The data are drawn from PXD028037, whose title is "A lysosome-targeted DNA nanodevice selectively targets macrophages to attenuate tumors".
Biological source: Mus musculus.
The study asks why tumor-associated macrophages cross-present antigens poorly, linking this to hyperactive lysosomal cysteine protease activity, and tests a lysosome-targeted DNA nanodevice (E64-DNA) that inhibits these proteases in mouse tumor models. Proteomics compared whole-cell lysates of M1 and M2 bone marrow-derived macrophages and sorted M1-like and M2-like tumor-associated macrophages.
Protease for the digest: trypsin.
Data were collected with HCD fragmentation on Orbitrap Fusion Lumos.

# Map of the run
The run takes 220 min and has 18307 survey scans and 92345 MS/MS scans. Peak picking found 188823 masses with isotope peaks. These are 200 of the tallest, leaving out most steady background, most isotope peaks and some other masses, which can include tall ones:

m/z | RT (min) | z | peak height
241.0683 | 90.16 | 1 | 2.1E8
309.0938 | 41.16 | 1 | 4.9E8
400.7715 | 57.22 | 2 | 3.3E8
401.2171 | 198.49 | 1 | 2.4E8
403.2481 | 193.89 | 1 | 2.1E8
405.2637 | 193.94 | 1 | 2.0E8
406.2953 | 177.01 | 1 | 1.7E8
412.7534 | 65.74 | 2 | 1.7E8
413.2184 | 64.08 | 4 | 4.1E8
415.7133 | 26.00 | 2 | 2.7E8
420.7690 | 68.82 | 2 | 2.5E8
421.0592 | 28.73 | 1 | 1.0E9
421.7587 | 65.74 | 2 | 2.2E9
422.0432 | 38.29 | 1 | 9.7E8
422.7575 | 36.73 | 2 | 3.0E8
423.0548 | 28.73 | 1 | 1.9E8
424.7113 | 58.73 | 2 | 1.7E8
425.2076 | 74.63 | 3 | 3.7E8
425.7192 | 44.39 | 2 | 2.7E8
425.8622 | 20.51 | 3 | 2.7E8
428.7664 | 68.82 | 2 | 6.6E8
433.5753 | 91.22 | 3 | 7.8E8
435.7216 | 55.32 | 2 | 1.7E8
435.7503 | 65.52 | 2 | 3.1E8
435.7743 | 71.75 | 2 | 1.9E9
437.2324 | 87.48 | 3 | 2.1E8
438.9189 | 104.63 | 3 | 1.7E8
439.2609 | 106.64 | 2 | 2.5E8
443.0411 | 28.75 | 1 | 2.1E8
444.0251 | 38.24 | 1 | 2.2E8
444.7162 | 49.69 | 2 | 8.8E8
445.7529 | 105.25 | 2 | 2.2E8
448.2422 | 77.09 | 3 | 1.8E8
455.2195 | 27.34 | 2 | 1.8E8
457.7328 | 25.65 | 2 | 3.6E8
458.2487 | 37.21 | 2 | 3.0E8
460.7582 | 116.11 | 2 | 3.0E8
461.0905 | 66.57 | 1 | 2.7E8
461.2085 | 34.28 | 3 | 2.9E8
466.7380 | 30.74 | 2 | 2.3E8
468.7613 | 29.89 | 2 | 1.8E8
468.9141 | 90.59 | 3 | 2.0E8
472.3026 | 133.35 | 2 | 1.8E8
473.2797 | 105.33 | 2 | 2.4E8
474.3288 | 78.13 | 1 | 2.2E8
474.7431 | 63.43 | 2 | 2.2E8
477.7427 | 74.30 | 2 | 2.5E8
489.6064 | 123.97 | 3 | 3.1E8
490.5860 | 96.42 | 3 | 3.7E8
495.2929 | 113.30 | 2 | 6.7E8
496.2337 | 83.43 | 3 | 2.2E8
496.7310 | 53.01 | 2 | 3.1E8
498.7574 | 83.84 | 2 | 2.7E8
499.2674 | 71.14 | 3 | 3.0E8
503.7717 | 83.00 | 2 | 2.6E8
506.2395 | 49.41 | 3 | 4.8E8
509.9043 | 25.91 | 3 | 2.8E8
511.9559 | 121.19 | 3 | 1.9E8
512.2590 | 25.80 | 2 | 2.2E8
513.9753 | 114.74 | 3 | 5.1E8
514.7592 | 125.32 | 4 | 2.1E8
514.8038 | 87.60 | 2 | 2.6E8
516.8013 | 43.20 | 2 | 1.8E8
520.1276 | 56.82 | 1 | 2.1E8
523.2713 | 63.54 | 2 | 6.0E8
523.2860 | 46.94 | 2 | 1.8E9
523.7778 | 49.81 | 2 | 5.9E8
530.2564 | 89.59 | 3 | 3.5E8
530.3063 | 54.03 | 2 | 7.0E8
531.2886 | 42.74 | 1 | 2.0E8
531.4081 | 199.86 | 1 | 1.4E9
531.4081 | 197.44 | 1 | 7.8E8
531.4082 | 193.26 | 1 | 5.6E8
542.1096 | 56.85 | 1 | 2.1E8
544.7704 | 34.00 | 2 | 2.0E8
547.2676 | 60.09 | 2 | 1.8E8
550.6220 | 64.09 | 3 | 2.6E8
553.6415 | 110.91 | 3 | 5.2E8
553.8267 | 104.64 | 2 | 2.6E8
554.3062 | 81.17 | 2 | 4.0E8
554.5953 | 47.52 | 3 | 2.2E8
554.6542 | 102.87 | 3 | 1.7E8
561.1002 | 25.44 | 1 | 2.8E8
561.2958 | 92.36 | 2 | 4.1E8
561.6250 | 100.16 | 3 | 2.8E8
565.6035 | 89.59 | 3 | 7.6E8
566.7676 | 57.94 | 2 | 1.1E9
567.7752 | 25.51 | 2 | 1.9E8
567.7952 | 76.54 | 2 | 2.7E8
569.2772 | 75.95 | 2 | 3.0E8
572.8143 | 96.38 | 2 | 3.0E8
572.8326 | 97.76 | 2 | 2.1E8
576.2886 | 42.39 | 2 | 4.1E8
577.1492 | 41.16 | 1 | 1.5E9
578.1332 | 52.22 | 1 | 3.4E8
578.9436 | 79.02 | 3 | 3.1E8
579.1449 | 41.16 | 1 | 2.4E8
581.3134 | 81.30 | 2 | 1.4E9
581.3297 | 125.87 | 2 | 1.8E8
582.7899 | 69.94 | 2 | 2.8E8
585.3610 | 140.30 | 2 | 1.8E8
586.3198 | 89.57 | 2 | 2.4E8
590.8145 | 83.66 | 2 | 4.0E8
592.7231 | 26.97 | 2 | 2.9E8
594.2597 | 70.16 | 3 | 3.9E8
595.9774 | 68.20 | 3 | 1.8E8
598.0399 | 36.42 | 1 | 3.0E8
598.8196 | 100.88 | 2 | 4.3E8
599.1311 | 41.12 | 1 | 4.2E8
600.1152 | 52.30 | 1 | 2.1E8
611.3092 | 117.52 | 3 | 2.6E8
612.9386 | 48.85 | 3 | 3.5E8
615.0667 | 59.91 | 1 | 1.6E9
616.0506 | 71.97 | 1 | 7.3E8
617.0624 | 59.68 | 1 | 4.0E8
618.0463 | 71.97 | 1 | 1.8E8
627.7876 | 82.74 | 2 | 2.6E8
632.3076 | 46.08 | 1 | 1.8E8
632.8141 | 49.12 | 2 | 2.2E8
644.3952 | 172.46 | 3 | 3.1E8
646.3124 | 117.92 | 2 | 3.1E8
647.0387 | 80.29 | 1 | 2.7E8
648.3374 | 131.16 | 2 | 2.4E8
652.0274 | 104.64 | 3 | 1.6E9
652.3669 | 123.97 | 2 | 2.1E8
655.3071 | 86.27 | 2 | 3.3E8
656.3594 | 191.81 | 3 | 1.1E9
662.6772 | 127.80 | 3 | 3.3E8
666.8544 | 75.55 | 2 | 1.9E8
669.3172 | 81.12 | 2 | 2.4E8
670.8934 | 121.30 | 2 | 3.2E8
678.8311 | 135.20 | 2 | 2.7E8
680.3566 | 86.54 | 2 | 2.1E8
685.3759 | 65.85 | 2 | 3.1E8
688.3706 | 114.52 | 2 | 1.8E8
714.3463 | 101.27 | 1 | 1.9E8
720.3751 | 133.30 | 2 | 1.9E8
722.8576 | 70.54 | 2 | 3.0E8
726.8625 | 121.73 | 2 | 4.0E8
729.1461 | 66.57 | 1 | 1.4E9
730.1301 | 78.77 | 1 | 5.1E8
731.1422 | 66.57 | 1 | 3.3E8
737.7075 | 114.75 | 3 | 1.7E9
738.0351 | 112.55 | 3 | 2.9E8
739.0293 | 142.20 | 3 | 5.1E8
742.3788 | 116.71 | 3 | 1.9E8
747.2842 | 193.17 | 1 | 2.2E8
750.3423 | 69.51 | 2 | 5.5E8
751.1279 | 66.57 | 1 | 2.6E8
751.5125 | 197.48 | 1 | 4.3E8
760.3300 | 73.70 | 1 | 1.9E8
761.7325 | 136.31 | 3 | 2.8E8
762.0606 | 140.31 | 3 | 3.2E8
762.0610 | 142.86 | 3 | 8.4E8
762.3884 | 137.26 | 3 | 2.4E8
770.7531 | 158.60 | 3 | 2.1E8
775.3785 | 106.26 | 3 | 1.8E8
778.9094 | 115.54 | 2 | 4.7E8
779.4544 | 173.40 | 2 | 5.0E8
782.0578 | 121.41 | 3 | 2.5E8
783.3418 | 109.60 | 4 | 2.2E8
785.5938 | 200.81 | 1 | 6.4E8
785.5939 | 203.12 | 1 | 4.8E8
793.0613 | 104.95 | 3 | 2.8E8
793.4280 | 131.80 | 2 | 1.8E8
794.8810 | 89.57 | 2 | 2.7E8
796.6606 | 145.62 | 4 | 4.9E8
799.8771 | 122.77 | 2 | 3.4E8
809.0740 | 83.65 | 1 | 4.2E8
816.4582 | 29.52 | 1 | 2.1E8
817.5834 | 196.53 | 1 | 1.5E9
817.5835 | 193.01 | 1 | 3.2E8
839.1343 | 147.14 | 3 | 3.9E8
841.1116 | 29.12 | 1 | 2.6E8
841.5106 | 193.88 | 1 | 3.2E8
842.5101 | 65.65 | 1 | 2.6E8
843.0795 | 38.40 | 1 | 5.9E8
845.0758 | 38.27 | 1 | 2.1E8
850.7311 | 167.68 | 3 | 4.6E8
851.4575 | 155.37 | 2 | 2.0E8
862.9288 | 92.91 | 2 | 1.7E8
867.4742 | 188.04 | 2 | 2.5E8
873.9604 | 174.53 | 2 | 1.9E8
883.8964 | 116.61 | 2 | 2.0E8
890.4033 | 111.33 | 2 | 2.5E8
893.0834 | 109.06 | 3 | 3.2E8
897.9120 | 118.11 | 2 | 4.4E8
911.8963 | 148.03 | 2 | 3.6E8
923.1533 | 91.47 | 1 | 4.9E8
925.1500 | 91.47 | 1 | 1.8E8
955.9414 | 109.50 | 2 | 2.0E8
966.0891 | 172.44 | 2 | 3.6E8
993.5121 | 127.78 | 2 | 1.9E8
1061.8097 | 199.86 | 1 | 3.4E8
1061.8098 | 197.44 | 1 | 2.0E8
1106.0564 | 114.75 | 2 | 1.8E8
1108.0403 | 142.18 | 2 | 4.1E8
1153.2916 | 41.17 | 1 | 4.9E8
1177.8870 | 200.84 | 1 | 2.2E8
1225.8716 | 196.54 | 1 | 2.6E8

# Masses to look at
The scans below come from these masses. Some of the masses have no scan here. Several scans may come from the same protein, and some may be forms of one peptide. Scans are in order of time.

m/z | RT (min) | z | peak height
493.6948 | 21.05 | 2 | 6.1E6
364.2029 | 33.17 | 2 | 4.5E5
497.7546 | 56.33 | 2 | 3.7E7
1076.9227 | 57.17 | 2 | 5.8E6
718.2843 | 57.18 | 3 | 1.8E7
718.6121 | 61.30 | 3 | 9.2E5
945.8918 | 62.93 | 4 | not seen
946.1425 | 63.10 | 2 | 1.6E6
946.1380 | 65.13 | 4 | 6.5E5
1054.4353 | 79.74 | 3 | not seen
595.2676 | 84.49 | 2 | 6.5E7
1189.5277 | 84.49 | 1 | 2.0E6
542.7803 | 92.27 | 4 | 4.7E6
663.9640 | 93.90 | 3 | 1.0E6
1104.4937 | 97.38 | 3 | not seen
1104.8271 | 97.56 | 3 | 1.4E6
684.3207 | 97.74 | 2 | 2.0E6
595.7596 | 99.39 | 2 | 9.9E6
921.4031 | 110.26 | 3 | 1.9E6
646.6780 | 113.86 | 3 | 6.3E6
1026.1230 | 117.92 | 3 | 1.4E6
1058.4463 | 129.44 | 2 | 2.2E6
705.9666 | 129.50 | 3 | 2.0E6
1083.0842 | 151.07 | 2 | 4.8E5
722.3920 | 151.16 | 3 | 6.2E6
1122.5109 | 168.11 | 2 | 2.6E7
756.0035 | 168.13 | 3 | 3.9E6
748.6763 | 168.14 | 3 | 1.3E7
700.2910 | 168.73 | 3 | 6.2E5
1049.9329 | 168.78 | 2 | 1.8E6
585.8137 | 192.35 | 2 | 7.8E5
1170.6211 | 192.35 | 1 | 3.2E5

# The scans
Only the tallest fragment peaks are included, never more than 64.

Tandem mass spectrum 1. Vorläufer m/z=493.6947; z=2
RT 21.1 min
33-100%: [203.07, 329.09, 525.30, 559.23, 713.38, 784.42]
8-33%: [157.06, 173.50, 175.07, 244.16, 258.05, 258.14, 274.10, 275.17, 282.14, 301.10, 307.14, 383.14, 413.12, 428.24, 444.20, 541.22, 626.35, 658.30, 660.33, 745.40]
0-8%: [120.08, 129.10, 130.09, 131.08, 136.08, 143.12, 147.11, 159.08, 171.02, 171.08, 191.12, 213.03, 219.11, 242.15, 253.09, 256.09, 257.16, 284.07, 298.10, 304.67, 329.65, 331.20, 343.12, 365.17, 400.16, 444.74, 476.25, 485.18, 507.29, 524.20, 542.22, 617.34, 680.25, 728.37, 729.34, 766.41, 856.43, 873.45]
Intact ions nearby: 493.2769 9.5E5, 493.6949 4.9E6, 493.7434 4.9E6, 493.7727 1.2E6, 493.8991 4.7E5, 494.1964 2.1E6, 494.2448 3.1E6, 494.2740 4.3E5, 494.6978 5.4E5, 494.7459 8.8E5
Explained peaks: 129.10: y1-H2O, 130.09: y1-NH3, 147.11: y1, 258.05: b2, 301.10: a3, 307.14: y2, 329.09: b3, 329.65: y5^2, 365.17: y6^2, 413.12: internal-DHC[Carbamidomethyl], 444.20: y3, 485.18: parent-NH3^2, 541.22: y4-H2O, 559.23: y4, 658.30: y5, 680.25: b6, 729.34: y6
Peptide candidates:
- C[Carbamidomethyl]N[Ammonia-loss]AVDHC[Carbamidomethyl]K [90%]
Protein: Prosaposin (Psap, Q61207)

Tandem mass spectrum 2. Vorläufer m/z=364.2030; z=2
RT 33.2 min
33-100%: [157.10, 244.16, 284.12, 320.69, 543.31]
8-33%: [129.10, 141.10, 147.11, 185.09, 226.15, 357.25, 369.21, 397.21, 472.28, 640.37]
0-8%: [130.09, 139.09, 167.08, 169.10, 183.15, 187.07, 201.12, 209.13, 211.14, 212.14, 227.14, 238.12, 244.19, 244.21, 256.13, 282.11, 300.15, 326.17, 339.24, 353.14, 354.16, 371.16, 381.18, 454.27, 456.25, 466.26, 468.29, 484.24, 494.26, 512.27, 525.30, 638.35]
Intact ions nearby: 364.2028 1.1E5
Explained peaks: 129.10: y1-H2O, 130.09: y1-NH3, 141.10: internal-PA-CO, 147.11: y1, 157.10: a2, 167.08: b2-H2O, 169.10: internal-PA, 183.15: internal-LP-CO, 185.09: b2, 187.07: internal-AD, 211.14: internal-LP, 226.15: y2-H2O, 227.14: y2-NH3, 238.12: b3-H2O, 244.16: y2, 256.13: b3, 284.12: internal-PAD, 300.15: internal-ADL, 320.69: y6^2, 326.17: internal-DLP, 339.24: y3-H2O, 353.14: b4-H2O, 357.25: y3, 371.16: b4, 397.21: internal-PADL, 454.27: y4-H2O, 456.25: a5, 472.28: y4, 484.24: b5, 494.26: internal-PADLP, 525.30: y5-H2O, 543.31: y5, 640.37: y6
Peptide candidates:
- SPADLPK [99%]
Protein: Cathepsin Z (Ctsz, Q9WUU7)

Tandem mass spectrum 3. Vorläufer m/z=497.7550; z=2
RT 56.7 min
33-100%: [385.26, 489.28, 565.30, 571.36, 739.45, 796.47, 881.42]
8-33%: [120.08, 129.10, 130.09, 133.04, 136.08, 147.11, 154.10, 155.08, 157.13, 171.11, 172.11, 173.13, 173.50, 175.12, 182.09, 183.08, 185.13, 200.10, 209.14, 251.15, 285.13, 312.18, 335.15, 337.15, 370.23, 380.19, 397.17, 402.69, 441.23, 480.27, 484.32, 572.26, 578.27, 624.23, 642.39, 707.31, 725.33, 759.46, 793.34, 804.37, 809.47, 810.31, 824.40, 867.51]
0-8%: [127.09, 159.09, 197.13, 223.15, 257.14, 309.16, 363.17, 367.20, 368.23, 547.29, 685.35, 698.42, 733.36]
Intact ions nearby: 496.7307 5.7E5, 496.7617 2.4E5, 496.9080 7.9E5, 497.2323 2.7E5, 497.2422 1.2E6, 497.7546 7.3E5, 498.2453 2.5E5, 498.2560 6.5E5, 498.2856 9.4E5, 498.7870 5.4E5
Explained peaks: 129.10: y1-H2O, 130.09: y1-NH3, 133.04: C(cam) immonium, 136.08: Y immonium, 147.11: y1, 171.11: b2, 363.17: y6^2, 547.29: y5-H2O, 565.30: y5, 707.31: y6-H2O, 725.33: y6, 824.40: y7, 881.42: y8
Peptide candidates:
- IGVC[Carbamidomethyl]PSAYK [99%]
Protein: Prosaposin (Psap, Q61207)
Another precursor seems to contribute: QAGPASVPLR, charge 2, m/z 498.29; its peaks: 175.12: y1, 200.10: b2, 385.26: y3, 484.32: y4, 571.36: y5, 642.39: y6, 739.45: y7, 796.47: y8, 867.51: y9

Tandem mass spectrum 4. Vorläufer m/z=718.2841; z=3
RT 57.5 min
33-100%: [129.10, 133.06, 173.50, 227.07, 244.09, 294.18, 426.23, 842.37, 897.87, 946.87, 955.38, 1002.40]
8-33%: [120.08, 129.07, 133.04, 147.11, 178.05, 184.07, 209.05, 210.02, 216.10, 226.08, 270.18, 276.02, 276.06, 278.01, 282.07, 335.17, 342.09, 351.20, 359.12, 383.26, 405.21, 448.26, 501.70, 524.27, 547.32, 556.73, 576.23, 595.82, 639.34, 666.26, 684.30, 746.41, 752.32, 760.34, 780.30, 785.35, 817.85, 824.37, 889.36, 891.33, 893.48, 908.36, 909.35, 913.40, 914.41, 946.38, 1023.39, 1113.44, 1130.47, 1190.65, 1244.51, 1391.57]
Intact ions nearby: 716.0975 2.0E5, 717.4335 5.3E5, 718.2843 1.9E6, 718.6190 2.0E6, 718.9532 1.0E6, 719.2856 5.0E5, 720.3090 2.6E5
Explained peaks: 120.08: F immonium, 129.10: y1-H2O, 133.04: C(cam) immonium, 147.11: y1, 216.10: a2, 226.08: b2-H2O, 227.07: b2-NH3, 244.09: b2, 276.06: internal-DC[Carbamidomethyl], 294.18: y2, 342.09: b3-NH3, 359.12: b3, 405.21: y3-H2O, 501.70: y8^2, 524.27: y4, 556.73: y9-H2O^2, 576.23: b9^2, 684.30: y5, 760.34: y12^2, 785.35: y6, 817.85: y13^2, 824.37: y7-H2O, 842.37: y7, 889.36: y14-NH3^2, 891.33: b7-H2O, 897.87: y14^2, 909.35: b7, 946.38: y15-H2O^2, 946.87: y15-NH3^2, 955.38: y15^2, 1002.40: y8, 1023.39: b8, 1113.44: y9-NH3, 1130.47: y9, 1244.51: y10, 1391.57: y11
Peptide candidates:
- DQDC[Carbamidomethyl]DKFNQC[Carbamidomethyl]GTC[Carbamidomethyl]TEFK [99%]
Protein: Cathepsin Z (Ctsz, Q9WUU7)

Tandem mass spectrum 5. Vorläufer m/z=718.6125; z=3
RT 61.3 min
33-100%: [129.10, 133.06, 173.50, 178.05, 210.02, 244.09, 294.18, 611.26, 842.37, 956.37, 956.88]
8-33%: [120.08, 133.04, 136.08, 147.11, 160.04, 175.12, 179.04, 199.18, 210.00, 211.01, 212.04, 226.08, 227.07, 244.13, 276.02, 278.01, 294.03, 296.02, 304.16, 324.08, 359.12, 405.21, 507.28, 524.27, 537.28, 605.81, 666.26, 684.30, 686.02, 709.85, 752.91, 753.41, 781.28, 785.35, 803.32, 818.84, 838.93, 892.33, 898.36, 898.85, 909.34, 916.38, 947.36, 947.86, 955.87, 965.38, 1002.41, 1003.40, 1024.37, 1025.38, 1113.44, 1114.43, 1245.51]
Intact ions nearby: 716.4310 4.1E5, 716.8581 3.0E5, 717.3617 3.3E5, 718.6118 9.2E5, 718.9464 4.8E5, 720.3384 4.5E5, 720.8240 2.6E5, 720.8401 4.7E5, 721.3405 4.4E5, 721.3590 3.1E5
Against scan 4, the neutral mass is about 0.99 Da heavier. The peaks in common include that scan's b7, y1, y2, y4, y5, y6, y7 and y8. Shifted by that mass, divided by the ion's charge: scan 4's b8 to 1024.37, y10 to 1245.51, y14^2 to 898.36, y15^2 to 955.87.
Explained peaks: 120.08: F immonium, 129.10: y1-H2O, 133.04: C(cam) immonium, 147.11: y1, 226.08: b2-H2O, 227.07: b2-NH3, 244.09: b2, 294.18: y2, 359.12: b3, 405.21: y3-H2O, 524.27: y4, 684.30: y5, 785.35: y6, 842.37: y7, 892.33: b7-NH3, 898.36: y14^2, 909.34: b7, 947.36: y15-NH3^2, 947.86: y15-NH3^2+i, 955.87: y15^2, 956.37: y15^2+i, 956.88: y15^2+2i, 1002.41: y8, 1024.37: b8, 1025.38: b8+i, 1113.44: y9-NH3, 1245.51: y10
Peptide candidates:
- DQDC[Carbamidomethyl]DKFN[Deamidated]QC[Carbamidomethyl]GTC[Carbamidomethyl]TEFK [98%]
Protein: Cathepsin Z (Ctsz, Q9WUU7)

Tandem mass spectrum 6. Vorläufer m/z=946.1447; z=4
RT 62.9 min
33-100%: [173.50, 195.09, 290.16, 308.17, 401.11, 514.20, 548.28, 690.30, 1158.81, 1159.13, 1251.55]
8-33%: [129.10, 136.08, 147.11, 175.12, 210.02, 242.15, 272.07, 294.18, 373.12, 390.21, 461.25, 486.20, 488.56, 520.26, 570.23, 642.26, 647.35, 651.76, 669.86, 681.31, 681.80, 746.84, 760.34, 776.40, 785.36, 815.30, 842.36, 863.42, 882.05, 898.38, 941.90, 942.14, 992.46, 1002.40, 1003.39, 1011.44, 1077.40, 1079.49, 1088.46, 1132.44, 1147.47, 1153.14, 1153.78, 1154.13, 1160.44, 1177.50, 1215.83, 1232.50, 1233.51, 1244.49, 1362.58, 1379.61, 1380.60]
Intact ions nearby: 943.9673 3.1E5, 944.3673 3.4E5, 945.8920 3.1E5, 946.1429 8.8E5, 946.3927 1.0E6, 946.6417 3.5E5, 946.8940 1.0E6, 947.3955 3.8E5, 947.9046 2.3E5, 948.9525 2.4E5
Explained peaks: 129.10: y1-H2O, 136.08: Y immonium, 147.11: y1, 195.09: b2, 290.16: b3-H2O, 294.18: y2, 308.17: b3, 520.26: b5, 642.26: b11-H2O^2, 760.34: y12^2, 785.36: y6, 842.36: y7, 1002.40: y8, 1132.44: y18-NH3^2, 1244.49: y10
Peptide candidates:
- HGIPDETC[Carbamidomethyl]NNYQAKDQDC[Carbamidomethyl]DKFNQC[Carbamidomethyl]GTC[Carbamidomethyl]TEFK as its M+1 isotope [80%]
Protein: Cathepsin Z (Ctsz, Q9WUU7), if the peptide is right

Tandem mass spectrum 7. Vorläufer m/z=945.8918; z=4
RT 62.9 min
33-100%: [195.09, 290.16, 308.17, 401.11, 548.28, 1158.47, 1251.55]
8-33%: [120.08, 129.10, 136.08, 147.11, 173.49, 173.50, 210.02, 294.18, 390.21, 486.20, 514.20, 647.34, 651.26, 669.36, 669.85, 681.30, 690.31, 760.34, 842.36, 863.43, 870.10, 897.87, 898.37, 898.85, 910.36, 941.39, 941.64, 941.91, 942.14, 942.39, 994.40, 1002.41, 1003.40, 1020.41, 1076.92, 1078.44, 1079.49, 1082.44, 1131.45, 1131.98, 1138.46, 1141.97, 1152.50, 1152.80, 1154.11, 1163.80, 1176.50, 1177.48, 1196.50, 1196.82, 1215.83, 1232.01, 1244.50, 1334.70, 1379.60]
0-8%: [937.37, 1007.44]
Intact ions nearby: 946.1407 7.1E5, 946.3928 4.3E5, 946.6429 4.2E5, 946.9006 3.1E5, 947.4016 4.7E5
Against scan 4, this peptide measures about 1627.71 Da heavier. Shared peaks include scan 4's y1, y2, y7, y8, y10, y12^2 and y14^2.
Explained peaks: 120.08: F immonium, 129.10: y1-H2O, 136.08: Y immonium, 147.11: y1, 195.09: b2, 290.16: b3-H2O, 294.18: y2, 308.17: b3, 651.26: b11^2, 760.34: y12^2, 842.36: y7, 897.87: y14^2, 898.37: y14^2+i, 910.36: b8, 941.39: parent-H2O^4, 941.64: parent-NH3^4, 1002.41: y8, 1076.92: y17^2, 1131.45: b19^2, 1131.98: y18-H2O^2, 1138.46: b10, 1158.47: y28^3, 1176.50: y19^2, 1232.01: y20-NH3^2, 1244.50: y10
Peptide candidates:
- HGIPDETC[Carbamidomethyl]NNYQAKDQDC[Carbamidomethyl]DKFNQC[Carbamidomethyl]GTC[Carbamidomethyl]TEFK [90%]
Protein: Cathepsin Z (Ctsz, Q9WUU7)

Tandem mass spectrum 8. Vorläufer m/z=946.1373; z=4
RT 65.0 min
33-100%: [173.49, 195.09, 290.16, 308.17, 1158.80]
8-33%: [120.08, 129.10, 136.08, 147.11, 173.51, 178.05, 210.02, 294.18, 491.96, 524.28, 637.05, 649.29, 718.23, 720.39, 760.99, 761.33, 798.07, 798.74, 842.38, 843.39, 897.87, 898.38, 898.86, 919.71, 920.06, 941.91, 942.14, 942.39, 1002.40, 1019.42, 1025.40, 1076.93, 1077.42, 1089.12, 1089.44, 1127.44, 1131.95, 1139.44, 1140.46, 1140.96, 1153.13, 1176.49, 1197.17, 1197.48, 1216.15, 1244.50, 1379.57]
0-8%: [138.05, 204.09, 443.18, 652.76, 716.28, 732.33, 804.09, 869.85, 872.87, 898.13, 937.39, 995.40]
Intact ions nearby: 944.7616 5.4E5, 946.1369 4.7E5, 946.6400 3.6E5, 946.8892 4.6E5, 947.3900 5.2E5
Compared with scan 7, this peptide measures about 0.98 Da heavier. The peaks in common include scan 7's y1, y2, y7, y8, y10, y14^2, y17^2 and y19^2. Moved by the same mass, divided by the ion's charge: that scan's b10 to 1139.44, b19^2 to 1131.95, y28^3 to 1158.80.
Explained peaks: 120.08: F immonium, 129.10: y1-H2O, 136.08: Y immonium, 147.11: y1, 195.09: b2, 290.16: b3-H2O, 294.18: y2, 308.17: b3, 443.18: internal-PDET, 524.28: y4, 649.29: b6, 718.23: internal-PDETC[Carbamidomethyl]N[Deamidated], 732.33: b7-H2O, 760.99: y18^3, 842.38: y7, 872.87: b15^2, 897.87: y14^2, 898.38: y14^2+i, 919.71: y22^3, 1002.40: y8, 1019.42: y16^2, 1025.40: b9, 1076.93: y17^2, 1077.42: y17^2+i, 1131.95: b19^2, 1139.44: b10, 1140.96: y18^2, 1158.80: y28^3, 1176.49: y19^2, 1244.50: y10
Peptide candidates:
- HGIPDETC[Carbamidomethyl]N[Deamidated]NYQAKDQDC[Carbamidomethyl]DKFNQC[Carbamidomethyl]GTC[Carbamidomethyl]TEFK [65%]
- HGIPDETC[Carbamidomethyl]NN[Deamidated]YQAKDQDC[Carbamidomethyl]DKFNQC[Carbamidomethyl]GTC[Carbamidomethyl]TEFK [30%]
Localization is not certain.
Protein: Cathepsin Z (Ctsz, Q9WUU7)

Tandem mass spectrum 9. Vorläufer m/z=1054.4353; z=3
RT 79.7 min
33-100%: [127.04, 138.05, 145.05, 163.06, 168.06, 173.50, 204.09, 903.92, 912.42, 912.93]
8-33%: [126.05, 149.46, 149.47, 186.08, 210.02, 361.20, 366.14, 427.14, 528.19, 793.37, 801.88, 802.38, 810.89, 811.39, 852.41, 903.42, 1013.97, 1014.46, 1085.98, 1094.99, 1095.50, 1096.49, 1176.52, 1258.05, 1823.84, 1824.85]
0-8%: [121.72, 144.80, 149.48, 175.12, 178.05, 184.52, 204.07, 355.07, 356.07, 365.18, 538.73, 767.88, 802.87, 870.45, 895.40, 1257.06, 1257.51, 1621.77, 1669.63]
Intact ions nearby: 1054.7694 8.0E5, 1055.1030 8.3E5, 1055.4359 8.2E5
Explained peaks: 138.05: HexNAc fragment oxonium, 168.06: HexNAc-2H2O oxonium, 175.12: y1, 186.08: HexNAc-H2O oxonium, 204.09: HexNAc oxonium, 361.20: y2, 366.14: HexHexNAc oxonium, 427.14: b3, 528.19: Hex2HexNAc oxonium, 810.89: Y0^2, 811.39: Y0^2+i, 912.42: Y1^2, 912.93: Y1^2+i, 1013.97: Y2^2, 1014.46: Y2^2+i, 1094.99: Y3^2, 1257.06: Y5^2, 1823.84: Y1, 1824.85: Y1+i
Peptide candidates:
- EC[Carbamidomethyl]HTIQN[Glycan:HexNAc2Hex7]YTLWR [90%]
Protein: Cathepsin Z (Ctsz, Q9WUU7)

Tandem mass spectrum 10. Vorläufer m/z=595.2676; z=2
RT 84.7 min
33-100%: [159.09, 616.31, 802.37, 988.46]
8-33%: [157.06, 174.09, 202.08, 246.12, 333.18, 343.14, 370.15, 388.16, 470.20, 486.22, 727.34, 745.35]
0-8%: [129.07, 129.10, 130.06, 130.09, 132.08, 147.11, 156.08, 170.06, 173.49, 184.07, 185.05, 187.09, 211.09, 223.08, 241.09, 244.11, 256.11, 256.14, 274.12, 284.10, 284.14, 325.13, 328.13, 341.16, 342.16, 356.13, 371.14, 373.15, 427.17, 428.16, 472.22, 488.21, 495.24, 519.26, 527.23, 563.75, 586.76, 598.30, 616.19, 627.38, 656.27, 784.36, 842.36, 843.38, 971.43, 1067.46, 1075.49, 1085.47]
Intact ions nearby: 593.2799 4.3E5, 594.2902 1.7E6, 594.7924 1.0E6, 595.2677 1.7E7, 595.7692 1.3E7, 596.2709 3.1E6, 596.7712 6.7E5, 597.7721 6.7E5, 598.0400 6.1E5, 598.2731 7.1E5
Explained peaks: 129.10: y1-H2O, 130.09: y1-NH3, 147.11: y1, 159.09: W immonium, 174.09: a2, 184.07: b2-H2O, 185.05: b2-NH3, 202.08: b2, 244.11: internal-WG, 246.12: internal-SW-CO, 256.11: internal-SW-H2O, 256.14: internal-PW-CO, 274.12: internal-SW, 284.14: internal-PW, 333.18: y3, 341.16: internal-PWG, 370.15: b3-H2O, 371.14: b3-NH3, 373.15: internal-WGE, 388.16: b3, 427.17: b4-H2O, 428.16: b4-NH3, 470.20: internal-WGEP, 486.22: y8-NH3^2, 519.26: y4, 586.76: parent-NH3^2, 598.30: y5-H2O, 616.31: y5, 727.34: y6-H2O, 745.35: y6, 784.36: y7-H2O, 802.37: y7, 971.43: y8-NH3, 988.46: y8, 1075.49: y9
Peptide candidates:
- NSWGEPWGEK [99%]
Protein: Cathepsin Z (Ctsz, Q9WUU7)

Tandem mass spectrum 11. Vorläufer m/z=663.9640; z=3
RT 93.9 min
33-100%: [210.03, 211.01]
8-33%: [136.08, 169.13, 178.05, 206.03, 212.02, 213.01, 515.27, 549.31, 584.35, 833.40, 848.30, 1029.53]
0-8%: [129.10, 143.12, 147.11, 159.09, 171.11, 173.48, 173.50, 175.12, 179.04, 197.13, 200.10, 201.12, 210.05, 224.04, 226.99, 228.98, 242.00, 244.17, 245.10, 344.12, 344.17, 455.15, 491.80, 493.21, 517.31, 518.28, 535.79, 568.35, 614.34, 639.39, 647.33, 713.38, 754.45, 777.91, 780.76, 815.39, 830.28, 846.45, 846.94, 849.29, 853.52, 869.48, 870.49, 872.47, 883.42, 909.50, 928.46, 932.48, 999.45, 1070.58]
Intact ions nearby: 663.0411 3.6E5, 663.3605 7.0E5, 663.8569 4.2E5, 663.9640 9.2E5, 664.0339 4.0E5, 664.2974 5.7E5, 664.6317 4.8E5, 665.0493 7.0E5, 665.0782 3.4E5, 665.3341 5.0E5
Explained peaks: 136.08: Y immonium, 147.11: y1, 159.09: W immonium, 515.27: y8^2, 518.28: y4, 647.33: y5, 815.39: y6-H2O, 830.28: b9-H2O, 833.40: y6, 848.30: b9, 932.48: y7, 1029.53: y8
Peptide candidates:
- AGSC[Carbamidomethyl]EGGNDLPVWEYAHK [90%]
Protein: Cathepsin Z (Ctsz, Q9WUU7)

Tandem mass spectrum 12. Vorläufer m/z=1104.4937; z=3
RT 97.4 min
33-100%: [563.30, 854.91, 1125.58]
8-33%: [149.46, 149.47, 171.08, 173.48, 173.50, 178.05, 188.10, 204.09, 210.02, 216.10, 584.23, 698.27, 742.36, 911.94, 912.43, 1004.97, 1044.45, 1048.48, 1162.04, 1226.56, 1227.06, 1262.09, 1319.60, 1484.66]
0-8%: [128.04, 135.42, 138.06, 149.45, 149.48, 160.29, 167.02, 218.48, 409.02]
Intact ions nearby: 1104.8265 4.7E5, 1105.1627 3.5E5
Explained peaks: 188.10: a2, 216.10: b2, 563.30: y9^2, 584.23: internal-PQNED, 742.36: y12^2, 854.91: y14^2, 911.94: y15^2, 1004.97: y16^2, 1048.48: y17^2, 1125.58: y9, 1162.04: y19^2, 1226.56: y20^2, 1227.06: y20^2+i, 1262.09: y21^2, 1484.66: y25^2
Peptide candidates:
- NTQSEDNAELNSWNPQNEDPPRELC[Carbamidomethyl]TPR [90%]
Protein: Leukocyte immunoglobulin-like receptor subfamily B member 4B (Lilrb4b, Q61450)

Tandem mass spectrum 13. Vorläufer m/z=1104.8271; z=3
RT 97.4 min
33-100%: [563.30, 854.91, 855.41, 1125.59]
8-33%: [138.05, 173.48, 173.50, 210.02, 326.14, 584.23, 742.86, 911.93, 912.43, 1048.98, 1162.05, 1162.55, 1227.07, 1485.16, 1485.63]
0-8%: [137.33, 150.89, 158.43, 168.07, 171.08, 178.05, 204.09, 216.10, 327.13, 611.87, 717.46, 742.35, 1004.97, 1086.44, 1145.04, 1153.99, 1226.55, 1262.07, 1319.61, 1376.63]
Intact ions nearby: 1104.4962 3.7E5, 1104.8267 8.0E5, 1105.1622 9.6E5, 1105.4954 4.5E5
Explained peaks: 216.10: b2, 326.14: b3-H2O, 327.13: b3-NH3, 563.30: y9^2, 584.23: internal-PQNED, 742.35: y12^2, 854.91: y14^2, 855.41: y14^2+i, 911.93: y15^2, 912.43: y15^2+i, 1004.97: y16^2, 1125.59: y9, 1162.05: y19^2, 1162.55: y19^2+i, 1226.55: y20^2, 1262.07: y21^2, 1376.63: y23^2
Peptide candidates:
- NTQSEDNAELNSWNPQNEDPPRELC[Carbamidomethyl]TPR as its M+1 isotope [60%]
- NTQSEDNAELNSWN[Deamidated]PQNEDPPRELC[Carbamidomethyl]TPR [15%]
- NTQSEDNAELN[Deamidated]SWNPQNEDPPRELC[Carbamidomethyl]TPR [10%]
Either deamidation, or the instrument picked a heavier isotope.
Protein: Leukocyte immunoglobulin-like receptor subfamily B member 4B (Lilrb4b, Q61450)

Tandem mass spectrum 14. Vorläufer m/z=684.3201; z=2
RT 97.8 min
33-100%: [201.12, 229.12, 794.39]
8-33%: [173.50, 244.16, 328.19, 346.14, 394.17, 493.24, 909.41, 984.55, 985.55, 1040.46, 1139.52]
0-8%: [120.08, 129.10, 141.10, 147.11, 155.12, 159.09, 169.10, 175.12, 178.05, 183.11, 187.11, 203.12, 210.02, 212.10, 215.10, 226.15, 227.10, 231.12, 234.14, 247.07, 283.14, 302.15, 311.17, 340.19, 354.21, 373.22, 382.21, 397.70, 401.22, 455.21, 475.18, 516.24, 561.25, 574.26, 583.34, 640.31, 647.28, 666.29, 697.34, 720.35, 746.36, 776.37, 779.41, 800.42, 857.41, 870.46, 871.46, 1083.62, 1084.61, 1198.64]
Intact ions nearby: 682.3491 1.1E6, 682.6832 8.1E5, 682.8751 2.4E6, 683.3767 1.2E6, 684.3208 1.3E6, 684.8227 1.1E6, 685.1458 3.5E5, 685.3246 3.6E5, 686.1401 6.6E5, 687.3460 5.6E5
Explained peaks: 120.08: F immonium, 129.10: y1-H2O, 147.11: y1, 201.12: a2, 203.12: internal-VM-CO, 229.12: b2, 231.12: internal-VM, 234.14: y2, 247.07: internal-MD, 302.15: internal-PGF, 328.19: b3, 346.14: internal-VMD, 394.17: y3, 397.70: y7^2, 401.22: internal-PGFV, 455.21: y8^2, 475.18: internal-EVMD, 493.24: y4, 561.25: internal-PGFVC[Carbamidomethyl], 574.26: b5, 640.31: y5, 697.34: y6, 776.37: y7-H2O, 794.39: y7, 909.41: y8, 1040.46: y9, 1139.52: y10
Peptide candidates:
- VEVMDPGFVC[Carbamidomethyl]SK [99%]
Protein: Prosaposin (Psap, Q61207)

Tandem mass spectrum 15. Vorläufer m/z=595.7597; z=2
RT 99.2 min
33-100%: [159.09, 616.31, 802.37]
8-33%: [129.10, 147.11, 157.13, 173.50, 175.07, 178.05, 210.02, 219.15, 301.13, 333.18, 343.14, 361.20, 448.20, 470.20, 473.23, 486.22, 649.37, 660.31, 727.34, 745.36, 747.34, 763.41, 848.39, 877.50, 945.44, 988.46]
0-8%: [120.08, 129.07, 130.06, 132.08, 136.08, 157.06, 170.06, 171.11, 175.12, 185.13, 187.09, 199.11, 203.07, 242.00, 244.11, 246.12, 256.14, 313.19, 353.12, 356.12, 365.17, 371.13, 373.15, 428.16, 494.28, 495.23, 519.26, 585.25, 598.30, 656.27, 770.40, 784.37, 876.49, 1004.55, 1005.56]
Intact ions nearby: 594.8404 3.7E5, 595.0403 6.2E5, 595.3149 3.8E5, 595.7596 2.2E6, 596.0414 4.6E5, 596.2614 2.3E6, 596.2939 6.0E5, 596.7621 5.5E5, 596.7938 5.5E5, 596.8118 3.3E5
Relative to scan 10, this peptide measures about 0.98 Da heavier. Recurring here: scan 10's y1, y3, y4, y5, y6, y7 and y8. Moved by the same mass: scan 10's b2 to 203.07.
Explained peaks: 129.10: y1-H2O, 147.11: y1, 159.09: W immonium, 175.07: a2, 203.07: b2, 244.11: internal-WG, 333.18: y3, 371.13: b3-H2O, 373.15: internal-WGE, 428.16: b4-H2O, 470.20: internal-WGEP, 486.22: y8-NH3^2, 519.26: y4, 598.30: y5-H2O, 616.31: y5, 727.34: y6-H2O, 745.36: y6, 784.37: y7-H2O, 802.37: y7, 988.46: y8
Peptide candidates:
- N[Deamidated]SWGEPWGEK [98%]
Protein: Cathepsin Z (Ctsz, Q9WUU7)

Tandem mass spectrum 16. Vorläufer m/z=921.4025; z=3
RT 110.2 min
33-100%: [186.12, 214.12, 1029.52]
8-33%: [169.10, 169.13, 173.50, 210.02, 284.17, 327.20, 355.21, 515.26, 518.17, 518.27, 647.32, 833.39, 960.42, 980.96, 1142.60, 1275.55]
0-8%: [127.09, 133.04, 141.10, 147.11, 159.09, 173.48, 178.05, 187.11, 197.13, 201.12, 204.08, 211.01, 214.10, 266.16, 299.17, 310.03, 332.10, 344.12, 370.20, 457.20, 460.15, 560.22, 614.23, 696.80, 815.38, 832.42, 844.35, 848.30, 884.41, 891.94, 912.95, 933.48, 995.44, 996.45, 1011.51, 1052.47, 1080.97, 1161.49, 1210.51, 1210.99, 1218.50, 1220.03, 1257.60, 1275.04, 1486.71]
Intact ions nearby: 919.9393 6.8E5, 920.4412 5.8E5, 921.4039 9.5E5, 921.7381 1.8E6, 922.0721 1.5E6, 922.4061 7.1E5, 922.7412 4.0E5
Relative to scan 11, the neutral mass is about 772.32 Da heavier. Recurring here: that scan's y1, y4, y5, y6, y8 and y8^2.
Explained peaks: 133.04: C(cam) immonium, 147.11: y1, 159.09: W immonium, 169.13: internal-PV-CO, 186.12: a2, 197.13: internal-PV, 214.12: b2, 266.16: y2-H2O, 284.17: y2, 327.20: b3, 332.10: internal-C[Carbamidomethyl]GN, 355.21: y3, 515.26: y8^2, 518.27: y4, 647.32: y5, 815.38: y6-H2O, 833.39: y6, 844.35: b8, 995.44: y18^2, 1011.51: y8-H2O, 1029.52: y8, 1052.47: y19^2, 1080.97: y20^2, 1142.60: y9, 1218.50: y22^2, 1275.04: y23^2, 1275.55: y23^2+i
Peptide candidates:
- NVIDC[Carbamidomethyl]GNAGSC[Carbamidomethyl]EGGNDLPVWEYAHK [99%]
Protein: Cathepsin Z (Ctsz, Q9WUU7)

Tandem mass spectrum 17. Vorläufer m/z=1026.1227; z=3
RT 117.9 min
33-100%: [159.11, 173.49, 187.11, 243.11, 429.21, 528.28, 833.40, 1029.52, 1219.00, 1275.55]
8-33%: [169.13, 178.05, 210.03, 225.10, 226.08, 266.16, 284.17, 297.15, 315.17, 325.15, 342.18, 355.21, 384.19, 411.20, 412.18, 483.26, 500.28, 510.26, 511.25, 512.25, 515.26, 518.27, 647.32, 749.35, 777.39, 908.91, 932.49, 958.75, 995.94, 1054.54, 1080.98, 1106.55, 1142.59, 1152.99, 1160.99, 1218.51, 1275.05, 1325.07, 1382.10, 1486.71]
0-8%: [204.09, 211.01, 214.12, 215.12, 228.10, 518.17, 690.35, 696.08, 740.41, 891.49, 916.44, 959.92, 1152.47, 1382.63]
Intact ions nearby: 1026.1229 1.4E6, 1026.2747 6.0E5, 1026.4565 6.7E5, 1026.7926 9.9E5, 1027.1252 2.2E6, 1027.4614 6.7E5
Relative to scan 16, this peptide measures about 314.16 Da heavier. Recurring here: scan 16's y5, y6, y8, y8^2, y9, y20^2, y22^2 and y23^2. Moved by the same mass: scan 16's b2 to 528.28 (b5 here).
Explained peaks: 159.11: a2, 187.11: b2, 214.12: internal-NV, 215.12: internal-QN-CO, 243.11: internal-QN, 266.16: y2-H2O, 284.17: y2, 297.15: b3-H2O, 315.17: b3, 342.18: internal-VQN, 355.21: y3, 411.20: b4-H2O, 412.18: b4-NH3, 429.21: b4, 500.28: a5, 510.26: b5-H2O, 511.25: b5-NH3, 512.25: internal-PVWE, 515.26: y8^2, 518.27: y4, 528.28: b5, 647.32: y5, 833.40: y6, 959.92: y17^2, 1029.52: y8, 1080.98: y20^2, 1142.59: y9, 1152.47: y21-NH3^2, 1160.99: y21^2, 1218.51: y22^2, 1219.00: y22^2+i, 1275.05: y23^2, 1275.55: y23^2+i
Peptide candidates:
- SVQNVIDC[Carbamidomethyl]GNAGSC[Carbamidomethyl]EGGNDLPVWEYAHK [99%]
Protein: Cathepsin Z (Ctsz, Q9WUU7)

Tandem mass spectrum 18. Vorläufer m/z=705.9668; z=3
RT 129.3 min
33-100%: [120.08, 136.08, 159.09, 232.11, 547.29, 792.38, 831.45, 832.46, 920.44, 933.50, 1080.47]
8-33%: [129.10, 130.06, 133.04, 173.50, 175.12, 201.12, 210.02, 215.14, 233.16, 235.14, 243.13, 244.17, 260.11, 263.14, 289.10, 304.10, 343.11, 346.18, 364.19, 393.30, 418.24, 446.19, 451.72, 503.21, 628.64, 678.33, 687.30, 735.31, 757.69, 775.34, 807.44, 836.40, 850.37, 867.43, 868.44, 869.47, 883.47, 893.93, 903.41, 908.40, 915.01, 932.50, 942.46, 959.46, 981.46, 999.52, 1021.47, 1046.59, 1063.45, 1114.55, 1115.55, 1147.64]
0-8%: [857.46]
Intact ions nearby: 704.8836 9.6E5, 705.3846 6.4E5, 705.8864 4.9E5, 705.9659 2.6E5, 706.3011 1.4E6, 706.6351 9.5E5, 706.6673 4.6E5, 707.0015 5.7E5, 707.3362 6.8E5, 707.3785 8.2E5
Explained peaks: 133.04: a1, 136.08: Y immonium, 159.09: W immonium, 175.12: y1, 232.11: a2, 260.11: b2, 418.24: y4, 446.19: b3, 451.72: y8-H2O^2, 503.21: b4, 547.29: y5, 678.33: y6, 687.30: b6, 775.34: y7-NH3, 792.38: y7, 850.37: b7, 903.41: y8-NH3, 920.44: y8, 1063.45: y9-NH3, 1080.47: y9
Peptide candidates:
- C[Carbamidomethyl]VWGPSYWC[Carbamidomethyl]QNMETAAR [99%]
Protein: Prosaposin (Psap, Q61207)

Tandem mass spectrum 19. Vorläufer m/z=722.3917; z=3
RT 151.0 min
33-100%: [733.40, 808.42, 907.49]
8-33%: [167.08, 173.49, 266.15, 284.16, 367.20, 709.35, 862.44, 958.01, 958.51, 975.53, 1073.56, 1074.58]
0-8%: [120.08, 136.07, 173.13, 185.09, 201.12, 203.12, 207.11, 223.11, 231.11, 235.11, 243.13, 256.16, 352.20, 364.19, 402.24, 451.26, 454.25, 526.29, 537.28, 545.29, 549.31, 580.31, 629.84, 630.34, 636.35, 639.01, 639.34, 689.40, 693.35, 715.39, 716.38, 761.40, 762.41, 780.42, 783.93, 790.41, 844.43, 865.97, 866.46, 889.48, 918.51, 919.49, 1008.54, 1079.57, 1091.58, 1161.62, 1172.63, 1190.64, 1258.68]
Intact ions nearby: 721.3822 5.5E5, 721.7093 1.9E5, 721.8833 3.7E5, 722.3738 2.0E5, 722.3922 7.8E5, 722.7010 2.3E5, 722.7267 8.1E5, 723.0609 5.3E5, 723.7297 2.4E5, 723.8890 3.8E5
Explained peaks: 120.08: F immonium, 167.08: internal-PS-H2O, 185.09: internal-PS, 207.11: internal-SF-CO, 235.11: internal-SF, 243.13: internal-IE, 266.15: internal-VPS-H2O, 284.16: internal-VPS, 352.20: b3, 367.20: y7^2, 402.24: y4, 451.26: b4, 454.25: b8^2, 526.29: internal-PSVIE, 537.28: b10-H2O^2, 549.31: y5, 580.31: b5, 629.84: y12^2, 636.35: y6, 709.35: b6, 715.39: y7-H2O, 733.40: y7, 780.42: a7, 790.41: b7-H2O, 808.42: b7, 844.43: y8-H2O, 862.44: y8, 889.48: b8-H2O, 907.49: b8, 958.51: y9-NH3, 975.53: y9, 1073.56: b10-H2O, 1074.58: y10, 1091.58: b10, 1161.62: y11, 1172.63: b11-H2O, 1190.64: b11, 1258.68: y12
Peptide candidates:
- TLHVEEVVPSVIEPSFGLGR [99%]
Protein: Glycine--tRNA ligase (Gars1, Q9CZD3)

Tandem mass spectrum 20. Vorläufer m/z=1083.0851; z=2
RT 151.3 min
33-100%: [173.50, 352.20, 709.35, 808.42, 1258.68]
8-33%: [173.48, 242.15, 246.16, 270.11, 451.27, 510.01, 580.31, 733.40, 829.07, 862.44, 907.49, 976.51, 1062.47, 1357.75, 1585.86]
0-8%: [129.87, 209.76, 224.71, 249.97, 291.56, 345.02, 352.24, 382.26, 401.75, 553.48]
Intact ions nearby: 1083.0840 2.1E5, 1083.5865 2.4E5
Same neutral mass as scan 19, in a different charge state and at about the same time. Recurring here: that scan's b4, b5, b6, b7, b8, y7, y8 and y12.
Explained peaks: 352.20: b3, 451.27: b4, 580.31: b5, 709.35: b6, 733.40: y7, 808.42: b7, 862.44: y8, 907.49: b8, 1258.68: y12, 1357.75: y13, 1585.86: y15
Peptide candidates:
- TLHVEEVVPSVIEPSFGLGR [90%]
Protein: Glycine--tRNA ligase (Gars1, Q9CZD3)

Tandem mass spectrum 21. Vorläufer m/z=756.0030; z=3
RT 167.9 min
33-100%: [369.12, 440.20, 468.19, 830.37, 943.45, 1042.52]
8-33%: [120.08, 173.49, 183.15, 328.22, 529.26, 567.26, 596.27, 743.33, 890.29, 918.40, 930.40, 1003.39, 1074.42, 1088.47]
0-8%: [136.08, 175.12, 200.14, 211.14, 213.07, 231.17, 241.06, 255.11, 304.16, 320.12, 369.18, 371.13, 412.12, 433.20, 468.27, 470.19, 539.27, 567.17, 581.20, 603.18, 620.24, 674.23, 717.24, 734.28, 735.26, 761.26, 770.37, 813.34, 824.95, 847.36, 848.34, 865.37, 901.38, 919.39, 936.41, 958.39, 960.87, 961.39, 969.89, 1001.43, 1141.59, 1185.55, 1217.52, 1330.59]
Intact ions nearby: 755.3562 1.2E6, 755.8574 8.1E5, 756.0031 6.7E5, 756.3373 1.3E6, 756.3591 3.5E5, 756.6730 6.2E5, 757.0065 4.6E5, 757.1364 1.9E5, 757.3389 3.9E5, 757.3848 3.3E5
Explained peaks: 120.08: F immonium, 136.08: Y immonium, 231.17: y2, 255.11: b4-H2O, 328.22: y3, 620.24: b7-H2O, 734.28: b8-H2O, 735.26: b8-NH3, 770.37: y7, 847.36: b9-H2O, 848.34: b9-NH3, 865.37: b9, 918.40: b10-H2O, 919.39: b10-NH3, 930.40: y8, 936.41: b10, 1001.43: y9, 1088.47: y10, 1217.52: y11, 1330.59: y12
Peptide candidates:
- GGTGDSYNLAIESAC[Carbamidomethyl]TFGDPIV and a sodium ion in place of a proton (+21.982 Da), position not fixed by the fragments [40%]
Protein: Cathepsin Z (Ctsz, Q9WUU7), if the peptide is right

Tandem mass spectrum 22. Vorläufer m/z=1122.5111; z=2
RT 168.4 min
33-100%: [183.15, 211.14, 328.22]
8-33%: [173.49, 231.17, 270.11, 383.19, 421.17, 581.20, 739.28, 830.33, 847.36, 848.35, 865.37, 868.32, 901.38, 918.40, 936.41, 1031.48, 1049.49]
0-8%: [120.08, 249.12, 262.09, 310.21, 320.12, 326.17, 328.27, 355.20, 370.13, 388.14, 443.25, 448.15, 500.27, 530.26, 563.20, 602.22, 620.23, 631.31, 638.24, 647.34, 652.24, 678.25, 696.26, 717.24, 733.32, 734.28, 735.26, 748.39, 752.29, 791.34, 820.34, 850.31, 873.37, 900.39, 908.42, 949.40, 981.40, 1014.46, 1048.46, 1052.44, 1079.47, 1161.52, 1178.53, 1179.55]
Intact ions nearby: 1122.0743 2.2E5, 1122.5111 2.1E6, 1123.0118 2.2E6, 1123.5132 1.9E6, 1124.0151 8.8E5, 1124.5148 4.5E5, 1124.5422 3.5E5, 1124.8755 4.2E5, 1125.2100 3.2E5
Explained peaks: 120.08: F immonium, 183.15: internal-PI-CO, 211.14: internal-PI, 231.17: y2, 249.12: internal-TF, 262.09: internal-C[Carbamidomethyl]T, 270.11: internal-GDP, 310.21: y3-H2O, 320.12: internal-FGD, 326.17: internal-DPI, 328.22: y3, 370.13: b5-H2O, 383.19: internal-GDPI, 388.14: b5, 443.25: y4, 448.15: internal-ESAC[Carbamidomethyl], 500.27: y5, 620.23: b7-H2O, 638.24: b7, 647.34: y6, 734.28: b8-H2O, 735.26: b8-NH3, 748.39: y7, 752.29: b8, 847.36: b9-H2O, 848.35: b9-NH3, 865.37: b9, 908.42: y8, 918.40: b10-H2O, 936.41: b10, 1031.48: b11-H2O, 1048.46: y10-H2O, 1049.49: b11, 1161.52: b12-NH3, 1178.53: b12
Peptide candidates:
- GGTGDSYNLAIESAC[Carbamidomethyl]TFGDPIV [99%]
Protein: Cathepsin Z (Ctsz, Q9WUU7)

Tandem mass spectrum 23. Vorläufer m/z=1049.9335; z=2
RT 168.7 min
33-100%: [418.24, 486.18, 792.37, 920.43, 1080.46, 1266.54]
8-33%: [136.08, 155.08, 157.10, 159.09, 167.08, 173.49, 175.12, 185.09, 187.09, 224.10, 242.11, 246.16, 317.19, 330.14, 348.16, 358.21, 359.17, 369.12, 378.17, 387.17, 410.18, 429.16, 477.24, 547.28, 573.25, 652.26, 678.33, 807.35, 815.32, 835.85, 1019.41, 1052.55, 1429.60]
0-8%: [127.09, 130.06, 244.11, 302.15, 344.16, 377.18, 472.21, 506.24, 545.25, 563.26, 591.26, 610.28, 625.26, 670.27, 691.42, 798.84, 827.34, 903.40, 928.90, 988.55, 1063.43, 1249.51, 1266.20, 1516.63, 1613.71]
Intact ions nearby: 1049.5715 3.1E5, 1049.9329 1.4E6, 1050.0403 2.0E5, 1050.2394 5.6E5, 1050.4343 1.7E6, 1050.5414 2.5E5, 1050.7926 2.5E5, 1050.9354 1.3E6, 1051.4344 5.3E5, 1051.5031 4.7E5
Compared with scan 18, the neutral mass is about 17.03 Da lighter. The peaks in common include scan 18's y1, y4, y5, y6, y7, y8 and y9. Moved by the same mass: scan 18's b3 to 429.16, b4 to 486.18, b6 to 670.27.
Explained peaks: 127.09: internal-GP-CO, 136.08: Y immonium, 155.08: internal-GP, 157.10: internal-PS-CO, 159.09: W immonium, 167.08: internal-PS-H2O, 175.12: y1, 185.09: internal-PS, 224.10: internal-GPS-H2O, 242.11: internal-GPS, 244.11: internal-WG, 246.16: y2, 317.19: y3, 330.14: internal-PSY-H2O, 348.16: internal-PSY, 418.24: y4, 429.16: b3, 486.18: b4, 547.28: y5, 625.26: y10-NH3^2, 652.26: b6-H2O, 670.27: b6, 678.33: y6, 792.37: y7, 798.84: y13-NH3^2, 807.35: y13^2, 815.32: b7-H2O, 827.34: y14-NH3^2, 835.85: y14^2, 903.40: y8-NH3, 920.43: y8, 928.90: y15^2, 1019.41: b8, 1063.43: y9-NH3, 1080.46: y9, 1249.51: y10-NH3, 1266.54: y10, 1429.60: y11, 1516.63: y12
Peptide candidates:
- C[Pyro-carbamidomethyl]VWGPSYWC[Carbamidomethyl]QNMETAAR [75%]
Protein: Prosaposin (Psap, Q61207), if the peptide is right

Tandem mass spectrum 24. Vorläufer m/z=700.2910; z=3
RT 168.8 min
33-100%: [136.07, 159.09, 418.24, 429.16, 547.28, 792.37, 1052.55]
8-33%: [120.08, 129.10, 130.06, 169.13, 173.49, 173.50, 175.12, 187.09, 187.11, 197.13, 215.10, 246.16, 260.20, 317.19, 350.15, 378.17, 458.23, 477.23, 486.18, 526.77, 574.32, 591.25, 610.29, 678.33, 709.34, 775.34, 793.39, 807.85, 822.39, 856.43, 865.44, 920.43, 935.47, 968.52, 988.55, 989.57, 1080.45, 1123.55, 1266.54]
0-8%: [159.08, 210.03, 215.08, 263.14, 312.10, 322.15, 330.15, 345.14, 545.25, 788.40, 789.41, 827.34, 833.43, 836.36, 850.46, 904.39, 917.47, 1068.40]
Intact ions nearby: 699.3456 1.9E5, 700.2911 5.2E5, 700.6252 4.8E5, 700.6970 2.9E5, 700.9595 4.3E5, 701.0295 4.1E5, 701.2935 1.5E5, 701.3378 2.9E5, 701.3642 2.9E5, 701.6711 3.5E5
Against scan 18, the neutral mass is about 17.03 Da lighter. Shared peaks include that scan's y1, y4, y5, y6, y7, y8 and y9. Shifted by that mass: scan 18's b3 to 429.16, b4 to 486.18.
Explained peaks: 136.07: Y immonium, 159.09: W immonium, 175.12: y1, 215.08: a2, 246.16: y2, 317.19: y3, 322.15: internal-YW-CO, 350.15: internal-YW, 418.24: y4, 429.16: b3, 486.18: b4, 547.28: y5, 678.33: y6, 775.34: y7-NH3, 792.37: y7, 827.34: y14-NH3^2, 920.43: y8, 1080.45: y9, 1266.54: y10
Peptide candidates:
- C[Pyro-carbamidomethyl]VWGPSYWC[Carbamidomethyl]QNMETAAR [70%]
Protein: Prosaposin (Psap, Q61207), if the peptide is right

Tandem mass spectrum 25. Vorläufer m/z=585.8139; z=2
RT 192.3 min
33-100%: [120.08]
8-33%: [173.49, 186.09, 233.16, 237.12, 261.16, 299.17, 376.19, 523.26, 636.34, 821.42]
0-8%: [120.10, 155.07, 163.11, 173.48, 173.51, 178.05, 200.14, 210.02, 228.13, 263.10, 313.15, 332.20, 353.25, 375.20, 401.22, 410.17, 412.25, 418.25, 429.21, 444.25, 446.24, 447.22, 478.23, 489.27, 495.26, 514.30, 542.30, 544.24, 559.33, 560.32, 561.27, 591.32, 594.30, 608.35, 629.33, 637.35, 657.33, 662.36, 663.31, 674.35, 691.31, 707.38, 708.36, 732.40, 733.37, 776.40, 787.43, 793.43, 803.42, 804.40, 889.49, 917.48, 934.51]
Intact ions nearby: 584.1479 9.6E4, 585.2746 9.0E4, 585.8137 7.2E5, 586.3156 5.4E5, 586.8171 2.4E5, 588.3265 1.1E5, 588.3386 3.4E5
Explained peaks: 120.08: F immonium, 186.09: internal-AN, 200.14: internal-NI-CO, 228.13: internal-NI, 233.16: a2, 237.12: y2, 261.16: b2, 263.10: internal-DF, 299.17: internal-IAN, 332.20: y3-H2O, 375.20: internal-NIF, 376.19: b3, 412.25: internal-IANI, 446.24: y4-H2O, 447.22: y4-NH3, 489.27: internal-LDFI, 495.26: a4, 523.26: b4, 608.35: a5, 636.34: b5, 707.38: b6, 793.43: a7, 803.42: b7-H2O, 804.40: b7-NH3, 821.42: b7, 917.48: b8-NH3, 934.51: b8
Peptide candidates:
- FLDFIANIFA [99%]
Protein: Phosphatidylinositol 5-phosphate 4-kinase type-2 gamma (Pip4k2c, Q91XU3)

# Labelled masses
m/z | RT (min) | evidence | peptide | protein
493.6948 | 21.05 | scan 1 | C[Carbamidomethyl]N[Ammonia-loss]AVDHC[Carbamidomethyl]K | Psap
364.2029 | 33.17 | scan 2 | SPADLPK | Ctsz
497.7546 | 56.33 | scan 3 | IGVC[Carbamidomethyl]PSAYK | Psap
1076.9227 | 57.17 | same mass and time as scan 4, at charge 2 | DQDC[Carbamidomethyl]DKFNQC[Carbamidomethyl]GTC[Carbamidomethyl]TEFK | Ctsz
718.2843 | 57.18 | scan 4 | DQDC[Carbamidomethyl]DKFNQC[Carbamidomethyl]GTC[Carbamidomethyl]TEFK | Ctsz
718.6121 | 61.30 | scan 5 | DQDC[Carbamidomethyl]DKFN[Deamidated]QC[Carbamidomethyl]GTC[Carbamidomethyl]TEFK | Ctsz
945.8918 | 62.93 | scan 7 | HGIPDETC[Carbamidomethyl]NNYQAKDQDC[Carbamidomethyl]DKFNQC[Carbamidomethyl]GTC[Carbamidomethyl]TEFK | Ctsz
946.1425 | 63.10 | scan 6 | HGIPDETC[Carbamidomethyl]NNYQAKDQDC[Carbamidomethyl]DKFNQC[Carbamidomethyl]GTC[Carbamidomethyl]TEFK as its M+1 isotope (uncertain) | Ctsz, if the peptide is right
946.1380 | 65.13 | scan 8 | HGIPDETC[Carbamidomethyl]N[Deamidated]NYQAKDQDC[Carbamidomethyl]DKFNQC[Carbamidomethyl]GTC[Carbamidomethyl]TEFK (site uncertain) | Ctsz
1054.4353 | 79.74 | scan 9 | EC[Carbamidomethyl]HTIQN[Glycan:HexNAc2Hex7]YTLWR | Ctsz
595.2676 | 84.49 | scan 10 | NSWGEPWGEK | Ctsz
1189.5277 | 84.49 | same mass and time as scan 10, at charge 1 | NSWGEPWGEK | Ctsz
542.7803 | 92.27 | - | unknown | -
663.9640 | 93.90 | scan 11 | AGSC[Carbamidomethyl]EGGNDLPVWEYAHK | Ctsz
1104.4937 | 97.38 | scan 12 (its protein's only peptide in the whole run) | NTQSEDNAELNSWNPQNEDPPRELC[Carbamidomethyl]TPR | Lilrb4b (rests on one peptide)
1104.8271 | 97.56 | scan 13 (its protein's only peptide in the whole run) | NTQSEDNAELNSWNPQNEDPPRELC[Carbamidomethyl]TPR as its M+1 isotope (uncertain) | Lilrb4b (rests on one peptide)
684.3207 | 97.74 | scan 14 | VEVMDPGFVC[Carbamidomethyl]SK | Psap
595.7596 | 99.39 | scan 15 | N[Deamidated]SWGEPWGEK | Ctsz
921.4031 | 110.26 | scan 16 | NVIDC[Carbamidomethyl]GNAGSC[Carbamidomethyl]EGGNDLPVWEYAHK | Ctsz
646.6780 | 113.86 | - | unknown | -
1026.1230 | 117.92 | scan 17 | SVQNVIDC[Carbamidomethyl]GNAGSC[Carbamidomethyl]EGGNDLPVWEYAHK | Ctsz
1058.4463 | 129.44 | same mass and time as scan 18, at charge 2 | C[Carbamidomethyl]VWGPSYWC[Carbamidomethyl]QNMETAAR | Psap
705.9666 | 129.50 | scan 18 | C[Carbamidomethyl]VWGPSYWC[Carbamidomethyl]QNMETAAR | Psap
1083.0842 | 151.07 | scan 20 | TLHVEEVVPSVIEPSFGLGR | Gars1
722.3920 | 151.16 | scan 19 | TLHVEEVVPSVIEPSFGLGR | Gars1
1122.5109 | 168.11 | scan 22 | GGTGDSYNLAIESAC[Carbamidomethyl]TFGDPIV | Ctsz
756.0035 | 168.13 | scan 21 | GGTGDSYNLAIESAC[Carbamidomethyl]TFGDPIV with a sodium ion in place of a proton (+21.982 Da); the site is not settled (only a guess) | Ctsz, if the peptide is right
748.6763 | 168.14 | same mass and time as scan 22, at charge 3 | GGTGDSYNLAIESAC[Carbamidomethyl]TFGDPIV | Ctsz
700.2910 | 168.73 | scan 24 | C[Pyro-carbamidomethyl]VWGPSYWC[Carbamidomethyl]QNMETAAR (uncertain) | Psap, if the peptide is right
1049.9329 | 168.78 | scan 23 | C[Pyro-carbamidomethyl]VWGPSYWC[Carbamidomethyl]QNMETAAR (uncertain) | Psap, if the peptide is right
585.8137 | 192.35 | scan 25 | FLDFIANIFA | Pip4k2c
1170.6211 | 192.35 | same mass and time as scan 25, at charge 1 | FLDFIANIFA | Pip4k2c

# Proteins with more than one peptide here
- Scans 1, 3, 14 and 18: 4 peptides of Prosaposin (Psap, Q61207). These scans cover residues 500-520 and 528-552 of its 557 residues. Scans 23 and 24 may belong here too.
- Scans 2, 4, 5, 7, 8, 9, 10, 11, 15, 16, 17 and 22: 9 peptides of Cathepsin Z (Ctsz, Q9WUU7). These scans cover residues 60-66, 121-191, 264-273 and 285-306 of its 306 residues. Scans 6 and 21 may belong here too.